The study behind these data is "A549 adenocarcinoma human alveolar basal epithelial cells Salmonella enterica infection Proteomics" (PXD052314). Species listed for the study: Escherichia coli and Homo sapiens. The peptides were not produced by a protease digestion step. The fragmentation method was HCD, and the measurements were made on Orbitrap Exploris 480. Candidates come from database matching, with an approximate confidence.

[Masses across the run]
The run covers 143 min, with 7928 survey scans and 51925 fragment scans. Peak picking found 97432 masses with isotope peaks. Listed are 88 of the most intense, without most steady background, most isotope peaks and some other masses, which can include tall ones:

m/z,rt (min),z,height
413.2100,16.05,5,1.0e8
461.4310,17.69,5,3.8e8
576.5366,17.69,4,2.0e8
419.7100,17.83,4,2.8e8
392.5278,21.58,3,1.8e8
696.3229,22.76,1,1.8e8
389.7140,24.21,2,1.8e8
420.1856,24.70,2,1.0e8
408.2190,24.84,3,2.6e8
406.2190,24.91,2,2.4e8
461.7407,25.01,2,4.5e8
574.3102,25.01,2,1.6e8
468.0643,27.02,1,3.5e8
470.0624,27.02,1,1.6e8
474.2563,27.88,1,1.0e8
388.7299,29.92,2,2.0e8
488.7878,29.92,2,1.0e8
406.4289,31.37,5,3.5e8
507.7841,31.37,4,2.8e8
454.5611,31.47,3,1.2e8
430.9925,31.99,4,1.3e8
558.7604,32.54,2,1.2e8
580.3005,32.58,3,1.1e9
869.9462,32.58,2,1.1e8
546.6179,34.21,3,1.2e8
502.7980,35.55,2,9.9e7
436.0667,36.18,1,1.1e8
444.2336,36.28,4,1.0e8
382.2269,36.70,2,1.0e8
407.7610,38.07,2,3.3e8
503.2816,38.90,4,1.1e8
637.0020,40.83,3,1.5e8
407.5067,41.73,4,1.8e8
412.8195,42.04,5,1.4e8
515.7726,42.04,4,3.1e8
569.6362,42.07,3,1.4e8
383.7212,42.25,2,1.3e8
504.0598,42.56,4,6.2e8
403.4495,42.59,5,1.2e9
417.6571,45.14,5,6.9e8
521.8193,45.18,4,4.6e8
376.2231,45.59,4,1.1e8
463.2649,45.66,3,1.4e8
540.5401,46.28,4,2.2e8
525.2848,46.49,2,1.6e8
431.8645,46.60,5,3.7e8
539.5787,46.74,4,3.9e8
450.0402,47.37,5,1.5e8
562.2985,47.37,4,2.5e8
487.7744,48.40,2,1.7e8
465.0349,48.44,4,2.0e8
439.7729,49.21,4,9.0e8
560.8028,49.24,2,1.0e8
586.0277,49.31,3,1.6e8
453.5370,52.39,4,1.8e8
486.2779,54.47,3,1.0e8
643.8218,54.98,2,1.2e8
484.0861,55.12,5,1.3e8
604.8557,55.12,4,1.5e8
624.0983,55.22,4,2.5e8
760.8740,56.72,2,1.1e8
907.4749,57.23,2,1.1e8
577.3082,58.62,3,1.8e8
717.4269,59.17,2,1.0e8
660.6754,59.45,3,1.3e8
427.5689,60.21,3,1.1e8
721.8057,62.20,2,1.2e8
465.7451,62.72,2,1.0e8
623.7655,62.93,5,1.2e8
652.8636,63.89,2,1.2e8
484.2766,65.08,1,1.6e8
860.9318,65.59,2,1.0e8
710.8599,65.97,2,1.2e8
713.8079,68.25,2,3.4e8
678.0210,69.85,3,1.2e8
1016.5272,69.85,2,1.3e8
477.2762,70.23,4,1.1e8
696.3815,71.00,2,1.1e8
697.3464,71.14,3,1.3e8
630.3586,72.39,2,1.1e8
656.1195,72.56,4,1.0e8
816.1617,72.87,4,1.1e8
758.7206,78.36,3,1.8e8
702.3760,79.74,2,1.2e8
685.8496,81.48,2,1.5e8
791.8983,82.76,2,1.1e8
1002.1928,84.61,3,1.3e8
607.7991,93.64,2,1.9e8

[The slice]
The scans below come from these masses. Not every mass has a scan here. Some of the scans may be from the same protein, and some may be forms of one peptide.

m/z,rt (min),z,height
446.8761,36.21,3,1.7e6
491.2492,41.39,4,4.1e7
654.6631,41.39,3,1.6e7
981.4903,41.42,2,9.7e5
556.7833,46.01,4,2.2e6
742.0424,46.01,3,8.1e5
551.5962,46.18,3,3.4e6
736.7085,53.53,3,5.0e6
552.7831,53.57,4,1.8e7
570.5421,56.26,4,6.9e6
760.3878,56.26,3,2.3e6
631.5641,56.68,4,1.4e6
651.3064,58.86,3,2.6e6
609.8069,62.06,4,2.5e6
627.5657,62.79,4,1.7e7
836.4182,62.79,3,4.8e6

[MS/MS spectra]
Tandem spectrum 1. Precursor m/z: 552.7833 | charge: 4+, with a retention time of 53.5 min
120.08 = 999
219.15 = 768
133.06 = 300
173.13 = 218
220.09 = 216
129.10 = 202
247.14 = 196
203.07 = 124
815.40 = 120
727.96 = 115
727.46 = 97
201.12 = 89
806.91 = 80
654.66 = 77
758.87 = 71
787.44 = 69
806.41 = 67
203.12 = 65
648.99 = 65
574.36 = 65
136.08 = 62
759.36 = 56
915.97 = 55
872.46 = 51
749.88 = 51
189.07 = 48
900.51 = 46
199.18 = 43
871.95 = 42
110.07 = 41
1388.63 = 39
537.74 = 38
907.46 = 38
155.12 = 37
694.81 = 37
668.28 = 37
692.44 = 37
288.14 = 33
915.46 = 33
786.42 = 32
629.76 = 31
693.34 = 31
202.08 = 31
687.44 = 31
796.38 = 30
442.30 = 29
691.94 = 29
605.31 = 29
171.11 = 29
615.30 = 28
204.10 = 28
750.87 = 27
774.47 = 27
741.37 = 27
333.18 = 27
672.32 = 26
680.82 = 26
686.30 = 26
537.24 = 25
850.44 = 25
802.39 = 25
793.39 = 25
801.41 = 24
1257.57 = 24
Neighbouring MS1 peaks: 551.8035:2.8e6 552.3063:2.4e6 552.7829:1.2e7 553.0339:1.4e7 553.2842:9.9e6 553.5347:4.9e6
Sequence: FVMGVNHEKYDNSLKIISN 90%
Labelled peaks: 110.07 Imm-H, 120.08 Imm-F, 133.06 y1, 136.08 Imm-Y, 173.13 SL-CO internal, 189.07 MG internal, 201.12 SL internal, 202.08 y2-H2O, 203.07 y2-NH3, 219.15 a2, 220.09 y2, 247.14 b2, 288.14 VMG internal, 333.18 y3, 442.30 SLKI internal, 574.36 y5, 654.66 y17³⁺, 687.44 y6, 774.47 y7, 907.46 y16-NH3²⁺, 915.97 y16²⁺

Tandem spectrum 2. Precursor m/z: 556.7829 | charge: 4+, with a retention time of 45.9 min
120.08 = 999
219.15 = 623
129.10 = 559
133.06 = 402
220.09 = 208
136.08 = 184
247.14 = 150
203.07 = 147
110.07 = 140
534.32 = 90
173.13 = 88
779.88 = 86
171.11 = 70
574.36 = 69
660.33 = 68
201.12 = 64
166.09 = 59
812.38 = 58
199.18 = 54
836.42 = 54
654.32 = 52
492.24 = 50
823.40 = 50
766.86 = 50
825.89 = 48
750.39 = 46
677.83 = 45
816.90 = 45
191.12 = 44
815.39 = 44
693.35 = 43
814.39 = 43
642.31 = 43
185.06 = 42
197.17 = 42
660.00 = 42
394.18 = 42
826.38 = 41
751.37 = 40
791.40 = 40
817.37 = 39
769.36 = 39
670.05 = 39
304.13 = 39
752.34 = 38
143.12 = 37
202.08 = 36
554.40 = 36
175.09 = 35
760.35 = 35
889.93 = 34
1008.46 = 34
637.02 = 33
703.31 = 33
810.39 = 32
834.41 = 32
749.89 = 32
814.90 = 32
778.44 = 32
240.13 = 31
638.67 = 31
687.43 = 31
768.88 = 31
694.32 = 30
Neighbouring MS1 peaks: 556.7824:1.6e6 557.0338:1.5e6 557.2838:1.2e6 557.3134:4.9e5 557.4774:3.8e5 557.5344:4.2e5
Against scan 1, the neutral mass is about 16.00 Da heavier. Recurring here: scan 1's b2, y1, y2, y5 and y6. Moved by the same mass, divided by the ion's charge: scan 1's y17³⁺ to 660.00.
Sequence: FVM[Oxidation]GVNHEKYDNSLKIISN 90%
Labelled peaks: 110.07 Imm-H, 120.08 Imm-F, 133.06 y1, 136.08 Imm-Y, 173.13 SL-CO internal, 201.12 SL internal, 202.08 y2-H2O, 203.07 y2-NH3, 219.15 a2, 220.09 y2, 247.14 b2, 304.13 VM[Oxidation]G internal, 394.18 b3, 574.36 y5, 660.00 y17³⁺, 660.33 y17³⁺ iso1, 687.43 y6, 817.37 b14-NH3²⁺, 825.89 b14²⁺, 889.93 b15²⁺

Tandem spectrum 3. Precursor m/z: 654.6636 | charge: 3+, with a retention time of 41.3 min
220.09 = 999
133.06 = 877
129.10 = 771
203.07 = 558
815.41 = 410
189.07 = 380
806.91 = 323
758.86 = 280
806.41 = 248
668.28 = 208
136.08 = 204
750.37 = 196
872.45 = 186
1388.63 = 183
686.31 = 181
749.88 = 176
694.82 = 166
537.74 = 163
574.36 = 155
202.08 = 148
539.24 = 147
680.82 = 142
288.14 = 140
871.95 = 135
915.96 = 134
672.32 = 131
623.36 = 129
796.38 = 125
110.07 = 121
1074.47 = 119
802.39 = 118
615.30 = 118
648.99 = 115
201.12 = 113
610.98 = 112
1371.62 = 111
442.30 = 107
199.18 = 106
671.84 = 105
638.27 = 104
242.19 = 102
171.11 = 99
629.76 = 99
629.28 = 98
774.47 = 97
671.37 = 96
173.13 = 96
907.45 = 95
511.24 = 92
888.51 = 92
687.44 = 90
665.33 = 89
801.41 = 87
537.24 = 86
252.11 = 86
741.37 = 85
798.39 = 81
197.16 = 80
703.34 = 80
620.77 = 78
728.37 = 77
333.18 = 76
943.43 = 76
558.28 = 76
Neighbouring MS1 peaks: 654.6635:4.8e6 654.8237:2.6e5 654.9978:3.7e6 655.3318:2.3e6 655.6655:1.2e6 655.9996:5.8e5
Against scan 1, this peptide measures about 246.14 Da lighter. Shared peaks include scan 1's y1, y2, y3, y5, y6, y7 and y16²⁺.
Sequence: MGVNHEKYDNSLKIISN 99%
Labelled peaks: 110.07 Imm-H, 133.06 y1, 136.08 Imm-Y, 173.13 SL-CO internal, 189.07 b2, 201.12 SL internal, 202.08 y2-H2O, 203.07 y2-NH3, 220.09 y2, 242.19 LK internal, 252.11 NH internal, 288.14 b3, 333.18 y3, 442.30 SLKI internal, 511.24 a5, 537.74 b9²⁺, 539.24 b5, 574.36 y5, 610.98 y16³⁺, 629.28 b11-H2O²⁺, 629.76 b11-NH3²⁺, 638.27 b11²⁺, 648.99 p-NH3³⁺, 668.28 b6, 686.31 b12-NH3²⁺, 687.44 y6, 694.82 b12²⁺, 758.86 b13²⁺, 774.47 y7, 796.38 b7, 806.41 b14-H2O²⁺, 806.91 b14-H2O²⁺ iso1, 815.41 b14²⁺, 871.95 b15²⁺, 872.45 b15²⁺ iso1, 888.51 y8, 907.45 y16-NH3²⁺, 915.96 y16²⁺, 1074.47 b9, 1388.63 b12

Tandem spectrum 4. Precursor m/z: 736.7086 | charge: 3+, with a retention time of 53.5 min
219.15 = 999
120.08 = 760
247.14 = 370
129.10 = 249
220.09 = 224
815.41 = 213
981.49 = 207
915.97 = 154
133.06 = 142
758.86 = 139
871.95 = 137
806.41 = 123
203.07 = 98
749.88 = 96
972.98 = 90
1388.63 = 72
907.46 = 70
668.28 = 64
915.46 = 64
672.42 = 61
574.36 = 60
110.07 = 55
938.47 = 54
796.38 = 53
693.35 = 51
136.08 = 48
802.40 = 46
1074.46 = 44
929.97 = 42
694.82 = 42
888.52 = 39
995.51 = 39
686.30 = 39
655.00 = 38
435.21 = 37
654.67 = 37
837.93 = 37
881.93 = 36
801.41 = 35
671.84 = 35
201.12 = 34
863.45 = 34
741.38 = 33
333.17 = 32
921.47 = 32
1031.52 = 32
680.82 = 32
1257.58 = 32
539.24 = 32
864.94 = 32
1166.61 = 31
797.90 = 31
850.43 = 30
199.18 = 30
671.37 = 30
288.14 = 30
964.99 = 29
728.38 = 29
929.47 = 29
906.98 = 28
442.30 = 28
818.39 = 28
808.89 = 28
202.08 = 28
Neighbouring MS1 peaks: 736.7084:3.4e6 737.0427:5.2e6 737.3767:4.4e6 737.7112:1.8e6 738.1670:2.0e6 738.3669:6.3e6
Same neutral mass as scan 1, in a different charge state and at about the same time. The peaks in common include scan 1's b2, y1, y2, y3, y5 and y16²⁺.
Sequence: FVMGVNHEKYDNSLKIISN 99%
Labelled peaks: 110.07 Imm-H, 120.08 Imm-F, 133.06 y1, 136.08 Imm-Y, 201.12 SL internal, 202.08 y2-H2O, 203.07 y2-NH3, 219.15 a2, 220.09 y2, 247.14 b2, 288.14 VMG internal, 333.17 y3, 435.21 b4, 442.30 SLKI internal, 574.36 y5, 837.93 y14²⁺, 881.93 b15²⁺, 888.52 y8, 907.46 y16-NH3²⁺, 915.97 y16²⁺, 929.47 b16-H2O²⁺, 929.97 b16-H2O²⁺ iso1, 938.47 b16²⁺, 972.98 y17-NH3²⁺, 981.49 y17²⁺, 1166.61 y10

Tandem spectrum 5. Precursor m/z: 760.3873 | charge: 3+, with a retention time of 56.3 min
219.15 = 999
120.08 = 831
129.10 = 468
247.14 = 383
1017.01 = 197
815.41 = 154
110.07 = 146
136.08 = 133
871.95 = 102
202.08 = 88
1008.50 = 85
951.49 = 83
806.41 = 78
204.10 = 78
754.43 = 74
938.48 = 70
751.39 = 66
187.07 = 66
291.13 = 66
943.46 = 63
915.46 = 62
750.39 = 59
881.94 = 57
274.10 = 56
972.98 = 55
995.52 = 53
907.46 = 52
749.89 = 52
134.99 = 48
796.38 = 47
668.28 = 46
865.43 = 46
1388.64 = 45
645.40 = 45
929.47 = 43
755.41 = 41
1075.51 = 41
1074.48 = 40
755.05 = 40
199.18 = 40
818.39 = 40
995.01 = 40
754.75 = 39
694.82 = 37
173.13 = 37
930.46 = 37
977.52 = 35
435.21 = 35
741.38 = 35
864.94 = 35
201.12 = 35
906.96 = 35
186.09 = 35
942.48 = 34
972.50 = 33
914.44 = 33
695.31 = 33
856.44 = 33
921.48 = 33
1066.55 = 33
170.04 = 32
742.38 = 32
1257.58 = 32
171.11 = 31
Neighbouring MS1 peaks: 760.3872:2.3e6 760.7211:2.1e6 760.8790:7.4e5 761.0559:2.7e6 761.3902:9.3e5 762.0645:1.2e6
Relative to scan 1, this peptide measures about 71.04 Da heavier. Shared peaks include that scan's b2. Moved by the same mass, divided by the ion's charge: scan 1's y1 to 204.10 (y2 here), y2 to 291.13 (y3 here), y5 to 645.40 (y6 here), y16²⁺ to 951.49 (y17²⁺ here).
Sequence: FVMGVNHEKYDNSLKIISNA 90%
Labelled peaks: 110.07 Imm-H, 120.08 Imm-F, 136.08 Imm-Y, 173.13 SL-CO internal, 186.09 y2-H2O, 187.07 y2-NH3, 201.12 SL internal, 202.08 NS internal, 204.10 y2, 219.15 a2, 247.14 b2, 274.10 y3-NH3, 291.13 y3, 435.21 b4, 645.40 y6, 881.94 b15²⁺, 929.47 b16-H2O²⁺, 938.48 b16²⁺, 942.48 y17-H2O²⁺, 951.49 y17²⁺, 995.01 b17²⁺, 1008.50 y18-NH3²⁺, 1017.01 y18²⁺, 1066.55 y19²⁺

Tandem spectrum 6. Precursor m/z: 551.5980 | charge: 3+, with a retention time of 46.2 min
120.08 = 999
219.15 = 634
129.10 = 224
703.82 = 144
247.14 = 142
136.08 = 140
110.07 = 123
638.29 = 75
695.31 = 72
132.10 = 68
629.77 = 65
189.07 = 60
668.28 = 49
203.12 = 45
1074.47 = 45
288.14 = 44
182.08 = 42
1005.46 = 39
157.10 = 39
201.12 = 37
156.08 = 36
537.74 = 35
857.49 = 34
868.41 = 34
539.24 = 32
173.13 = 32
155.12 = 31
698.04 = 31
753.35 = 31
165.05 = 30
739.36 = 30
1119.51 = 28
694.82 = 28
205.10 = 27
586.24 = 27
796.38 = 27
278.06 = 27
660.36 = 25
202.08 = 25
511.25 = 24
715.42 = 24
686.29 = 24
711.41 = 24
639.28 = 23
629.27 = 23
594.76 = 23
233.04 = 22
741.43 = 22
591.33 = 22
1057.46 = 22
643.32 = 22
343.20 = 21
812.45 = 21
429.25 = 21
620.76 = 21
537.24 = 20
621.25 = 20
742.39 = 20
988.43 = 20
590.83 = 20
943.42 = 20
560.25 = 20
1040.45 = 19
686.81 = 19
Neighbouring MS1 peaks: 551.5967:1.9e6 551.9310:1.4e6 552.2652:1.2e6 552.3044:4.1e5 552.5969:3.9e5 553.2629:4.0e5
Against scan 4, this peptide measures about 555.33 Da lighter. Shared peaks include that scan's b2. Moved by the same mass, divided by the ion's charge: scan 4's y14²⁺ to 560.25 (y9²⁺ here), y17²⁺ to 703.82 (y12²⁺ here).
Sequence: FVMGVNHEKYDNSL 99%
Labelled peaks: 110.07 Imm-H, 120.08 Imm-F, 129.10 GV-CO internal, 132.10 y1, 136.08 Imm-Y, 157.10 GV internal, 189.07 MG internal, 201.12 y2-H2O, 202.08 NS internal, 219.15 a2, 247.14 b2, 288.14 VMG internal, 560.25 y9²⁺, 694.82 y12-H2O²⁺, 695.31 y12-NH3²⁺, 703.82 y12²⁺, 739.36 y6, 753.35 y13²⁺, 868.41 y7, 988.43 y8-NH3, 1005.46 y8, 1119.51 y9

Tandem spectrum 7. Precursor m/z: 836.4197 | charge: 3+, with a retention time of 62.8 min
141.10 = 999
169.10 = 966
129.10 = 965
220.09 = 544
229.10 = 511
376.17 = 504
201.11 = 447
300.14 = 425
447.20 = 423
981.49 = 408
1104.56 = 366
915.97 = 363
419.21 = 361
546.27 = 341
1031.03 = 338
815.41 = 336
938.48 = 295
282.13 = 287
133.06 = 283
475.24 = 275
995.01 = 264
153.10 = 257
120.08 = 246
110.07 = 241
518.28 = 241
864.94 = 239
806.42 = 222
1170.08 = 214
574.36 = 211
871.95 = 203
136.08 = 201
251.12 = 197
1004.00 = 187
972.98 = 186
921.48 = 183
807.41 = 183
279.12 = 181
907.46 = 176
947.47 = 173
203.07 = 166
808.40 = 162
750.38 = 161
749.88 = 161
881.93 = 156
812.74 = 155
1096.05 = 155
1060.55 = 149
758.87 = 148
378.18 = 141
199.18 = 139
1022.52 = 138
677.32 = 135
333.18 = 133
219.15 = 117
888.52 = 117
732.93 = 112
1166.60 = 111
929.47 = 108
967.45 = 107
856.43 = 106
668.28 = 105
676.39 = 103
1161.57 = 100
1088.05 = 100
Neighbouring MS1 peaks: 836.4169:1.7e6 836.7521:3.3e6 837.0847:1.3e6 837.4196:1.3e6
Relative to scan 1, the neutral mass is about 299.13 Da heavier. The peaks in common include scan 1's y1, y2, y3, y5 and y16²⁺. Shifted by that mass: that scan's b2 to 546.27 (b5 here).
Sequence: APMFVMGVNHEKYDNSLKIISN 99%
Labelled peaks: 110.07 Imm-H, 120.08 Imm-F, 133.06 y1, 136.08 Imm-Y, 141.10 a2, 169.10 b2, 201.11 PM-CO internal, 203.07 y2-NH3, 220.09 y2, 229.10 PM internal, 251.12 MF-CO internal, 279.12 MF internal, 282.13 b3-H2O, 300.14 b3, 333.18 y3, 376.17 PMF internal, 378.18 MFV internal, 419.21 a4, 447.20 b4, 475.24 PMFV internal, 518.28 a5, 546.27 b5, 574.36 y5, 677.32 b6, 812.74 y21³⁺, 888.52 y8, 907.46 y16-NH3²⁺, 915.97 y16²⁺, 967.45 b17²⁺, 972.98 y17-NH3²⁺, 981.49 y17²⁺, 1022.52 y18-NH3²⁺, 1031.03 y18²⁺, 1088.05 b19²⁺, 1096.05 y19-NH3²⁺, 1104.56 y19²⁺, 1161.57 y20-NH3²⁺, 1166.60 y10, 1170.08 y20²⁺

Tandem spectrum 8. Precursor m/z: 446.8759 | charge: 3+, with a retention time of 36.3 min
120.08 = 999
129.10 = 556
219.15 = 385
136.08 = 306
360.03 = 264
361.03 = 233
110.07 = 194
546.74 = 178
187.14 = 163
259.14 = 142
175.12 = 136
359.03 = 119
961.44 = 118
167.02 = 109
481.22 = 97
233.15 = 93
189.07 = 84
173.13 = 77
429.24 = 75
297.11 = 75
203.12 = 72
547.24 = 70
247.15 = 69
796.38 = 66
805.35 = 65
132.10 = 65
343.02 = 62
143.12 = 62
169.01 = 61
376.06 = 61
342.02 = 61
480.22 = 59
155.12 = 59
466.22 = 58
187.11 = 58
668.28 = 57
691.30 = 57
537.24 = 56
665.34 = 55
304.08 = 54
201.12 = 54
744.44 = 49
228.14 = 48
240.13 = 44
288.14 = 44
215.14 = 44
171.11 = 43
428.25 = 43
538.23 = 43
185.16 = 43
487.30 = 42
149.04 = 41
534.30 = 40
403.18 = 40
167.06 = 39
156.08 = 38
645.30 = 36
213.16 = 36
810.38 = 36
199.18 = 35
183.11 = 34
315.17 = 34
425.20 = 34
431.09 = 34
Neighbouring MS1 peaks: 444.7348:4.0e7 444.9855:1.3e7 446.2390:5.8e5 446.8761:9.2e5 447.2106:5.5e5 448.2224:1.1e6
Relative to scan 6, the neutral mass is about 314.17 Da lighter. Shared peaks include scan 6's b2. Moved by the same mass, divided by the ion's charge: that scan's y6 to 425.20 (y3 here), y8 to 691.30 (y5 here), y9 to 805.35 (y6 here), y9²⁺ to 403.18 (y6²⁺ here), y12²⁺ to 546.74 (y9²⁺ here).
Sequence: FVMGVNHEKYD 99%
Labelled peaks: 110.07 Imm-H, 120.08 Imm-F, 136.08 Imm-Y, 189.07 MG internal, 219.15 a2, 247.15 b2, 288.14 VMG internal, 297.11 y2, 403.18 y6²⁺, 425.20 y3, 480.22 VNHE internal, 481.22 y8²⁺, 538.23 y9-NH3²⁺, 546.74 y9²⁺, 691.30 y5, 805.35 y6, 961.44 y8

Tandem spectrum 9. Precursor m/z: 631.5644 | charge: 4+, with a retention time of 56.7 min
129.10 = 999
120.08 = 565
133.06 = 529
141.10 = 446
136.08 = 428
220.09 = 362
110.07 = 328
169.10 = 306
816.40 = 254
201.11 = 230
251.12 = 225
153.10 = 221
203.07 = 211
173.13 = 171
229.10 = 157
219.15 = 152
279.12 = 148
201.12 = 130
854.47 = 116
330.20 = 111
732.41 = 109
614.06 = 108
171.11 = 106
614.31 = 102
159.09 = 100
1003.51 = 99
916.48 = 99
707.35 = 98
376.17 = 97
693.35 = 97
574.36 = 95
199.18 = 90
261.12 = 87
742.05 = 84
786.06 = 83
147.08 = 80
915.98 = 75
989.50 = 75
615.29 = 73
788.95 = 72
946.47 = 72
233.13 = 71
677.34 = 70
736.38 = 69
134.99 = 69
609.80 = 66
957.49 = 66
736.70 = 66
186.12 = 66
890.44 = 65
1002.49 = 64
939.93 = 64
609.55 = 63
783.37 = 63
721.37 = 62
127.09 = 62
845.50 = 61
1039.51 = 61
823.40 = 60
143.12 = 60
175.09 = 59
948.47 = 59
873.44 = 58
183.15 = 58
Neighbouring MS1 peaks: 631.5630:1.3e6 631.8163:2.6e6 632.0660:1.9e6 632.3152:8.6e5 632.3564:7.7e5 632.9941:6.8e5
Against scan 7, this peptide measures about 15.99 Da heavier. Shared peaks include scan 7's b2, y1, y2, y5 and y16²⁺. Shifted by that mass, divided by the ion's charge: that scan's y17²⁺ to 989.50.
Sequence: APMFVM[Oxidation]GVNHEKYDNSLKIISN 75%; or APM[Oxidation]FVMGVNHEKYDNSLKIISN 10%
Labelled peaks for the first candidate: 110.07 Imm-H, 120.08 Imm-F, 133.06 y1, 136.08 Imm-Y, 141.10 a2, 169.10 b2, 203.07 y2-NH3, 220.09 y2, 376.17 PMF internal, 574.36 y5, 615.29 b11²⁺, 693.35 b18³⁺, 742.05 y19³⁺, 915.98 y16²⁺, 916.48 y16²⁺ iso1, 957.49 y17-CH4SO²⁺, 989.50 y17²⁺, 1039.51 b18²⁺

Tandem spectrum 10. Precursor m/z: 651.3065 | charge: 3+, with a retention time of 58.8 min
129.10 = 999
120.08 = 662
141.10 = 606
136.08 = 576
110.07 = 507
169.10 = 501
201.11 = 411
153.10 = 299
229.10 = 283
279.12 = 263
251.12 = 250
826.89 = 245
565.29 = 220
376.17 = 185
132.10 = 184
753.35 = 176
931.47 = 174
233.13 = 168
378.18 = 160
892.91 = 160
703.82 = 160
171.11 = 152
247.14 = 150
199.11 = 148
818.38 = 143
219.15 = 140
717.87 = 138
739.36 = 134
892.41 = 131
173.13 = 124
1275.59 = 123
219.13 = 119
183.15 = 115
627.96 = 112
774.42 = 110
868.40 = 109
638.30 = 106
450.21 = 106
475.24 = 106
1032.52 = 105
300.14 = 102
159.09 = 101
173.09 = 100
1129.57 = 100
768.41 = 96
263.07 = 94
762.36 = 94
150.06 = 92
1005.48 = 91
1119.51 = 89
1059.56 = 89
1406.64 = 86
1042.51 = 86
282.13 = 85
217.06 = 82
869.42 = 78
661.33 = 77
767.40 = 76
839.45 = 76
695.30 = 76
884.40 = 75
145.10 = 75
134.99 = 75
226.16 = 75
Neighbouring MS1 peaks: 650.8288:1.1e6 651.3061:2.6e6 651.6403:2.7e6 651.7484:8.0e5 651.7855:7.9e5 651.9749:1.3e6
Against scan 6, this peptide measures about 299.13 Da heavier. Shared peaks include scan 6's y1, y6, y7, y8, y9, y12²⁺ and y13²⁺.
Sequence: APMFVMGVNHEKYDNSL 99%
Labelled peaks: 110.07 Imm-H, 120.08 Imm-F, 132.10 y1, 136.08 Imm-Y, 141.10 a2, 169.10 b2, 201.11 PM-CO internal, 219.13 y2, 219.15 FV-CO internal, 229.10 PM internal, 247.14 FV internal, 251.12 MF-CO internal, 279.12 MF internal, 282.13 b3-H2O, 300.14 b3, 376.17 PMF internal, 378.18 MFV internal, 475.24 PMFV internal, 638.30 y11²⁺, 695.30 y12-NH3²⁺, 703.82 y12²⁺, 739.36 y6, 753.35 y13²⁺, 818.38 y14-NH3²⁺, 826.89 y14²⁺, 868.40 y7, 892.41 y15²⁺, 892.91 y15²⁺ iso1, 1005.48 y8, 1119.51 y9, 1275.59 y11, 1406.64 y12

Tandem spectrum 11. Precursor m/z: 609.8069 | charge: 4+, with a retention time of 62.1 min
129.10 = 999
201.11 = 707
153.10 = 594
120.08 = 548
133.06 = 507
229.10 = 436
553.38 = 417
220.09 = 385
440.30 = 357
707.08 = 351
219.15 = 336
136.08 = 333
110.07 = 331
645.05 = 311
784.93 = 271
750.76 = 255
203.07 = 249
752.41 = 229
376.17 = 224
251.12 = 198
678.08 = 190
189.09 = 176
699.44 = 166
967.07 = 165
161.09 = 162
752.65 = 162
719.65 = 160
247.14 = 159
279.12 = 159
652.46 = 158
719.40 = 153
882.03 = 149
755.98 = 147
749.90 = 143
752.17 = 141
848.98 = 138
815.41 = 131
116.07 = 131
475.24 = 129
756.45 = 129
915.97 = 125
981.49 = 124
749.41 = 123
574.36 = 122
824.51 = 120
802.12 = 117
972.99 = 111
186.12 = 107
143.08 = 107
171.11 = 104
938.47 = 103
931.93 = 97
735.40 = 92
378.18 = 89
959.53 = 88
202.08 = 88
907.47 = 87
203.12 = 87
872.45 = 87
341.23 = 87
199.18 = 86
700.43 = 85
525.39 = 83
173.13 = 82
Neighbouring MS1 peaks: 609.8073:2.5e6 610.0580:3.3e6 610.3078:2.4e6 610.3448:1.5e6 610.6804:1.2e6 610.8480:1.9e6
Compared with scan 7, the neutral mass is about 71.04 Da lighter. Shared peaks include that scan's y1, y2, y5, y16²⁺ and y17²⁺. Shifted by that mass, divided by the ion's charge: that scan's b3 to 229.10 (b2 here), b4 to 376.17 (b3 here), b5 to 475.24 (b4 here), b17²⁺ to 931.93 (b16²⁺ here).
Sequence: PMFVMGVNHEKYDNSLKIISN 90%
Labelled peaks: 110.07 Imm-H, 120.08 Imm-F, 133.06 y1, 136.08 Imm-Y, 201.11 a2, 202.08 y2-H2O, 203.07 y2-NH3, 220.09 y2, 229.10 b2, 376.17 b3, 378.18 MFV internal, 475.24 b4, 574.36 y5, 915.97 y16²⁺, 931.93 b16²⁺, 981.49 y17²⁺

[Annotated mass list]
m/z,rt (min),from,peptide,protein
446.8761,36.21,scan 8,FVMGVNHEKYD,GAPDH
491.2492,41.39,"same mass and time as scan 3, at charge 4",MGVNHEKYDNSLKIISN,GAPDH
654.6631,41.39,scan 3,MGVNHEKYDNSLKIISN,GAPDH
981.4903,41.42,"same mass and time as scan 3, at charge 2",MGVNHEKYDNSLKIISN,GAPDH
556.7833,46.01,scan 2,FVM[Oxidation]GVNHEKYDNSLKIISN,GAPDH
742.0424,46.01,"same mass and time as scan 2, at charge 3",FVM[Oxidation]GVNHEKYDNSLKIISN,GAPDH
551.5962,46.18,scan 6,FVMGVNHEKYDNSL,GAPDH
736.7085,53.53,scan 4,FVMGVNHEKYDNSLKIISN,GAPDH
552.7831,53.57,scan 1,FVMGVNHEKYDNSLKIISN,GAPDH
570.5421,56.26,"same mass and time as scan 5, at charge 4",FVMGVNHEKYDNSLKIISNA,GAPDH
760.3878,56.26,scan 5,FVMGVNHEKYDNSLKIISNA,GAPDH
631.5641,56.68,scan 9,APMFVM[Oxidation]GVNHEKYDNSLKIISN (site uncertain),GAPDH
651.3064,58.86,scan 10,APMFVMGVNHEKYDNSL,GAPDH
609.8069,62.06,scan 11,PMFVMGVNHEKYDNSLKIISN,GAPDH
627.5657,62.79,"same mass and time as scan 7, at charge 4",APMFVMGVNHEKYDNSLKIISN,GAPDH
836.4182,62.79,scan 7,APMFVMGVNHEKYDNSLKIISN,GAPDH

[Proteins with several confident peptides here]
- Scans 1, 2, 3, 4, 5, 6, 7, 8, 9, 10 and 11: 8 peptides of Glyceraldehyde-3-phosphate dehydrogenase (GAPDH, P04406). These scans cover residues 128-150 of its 335 residues.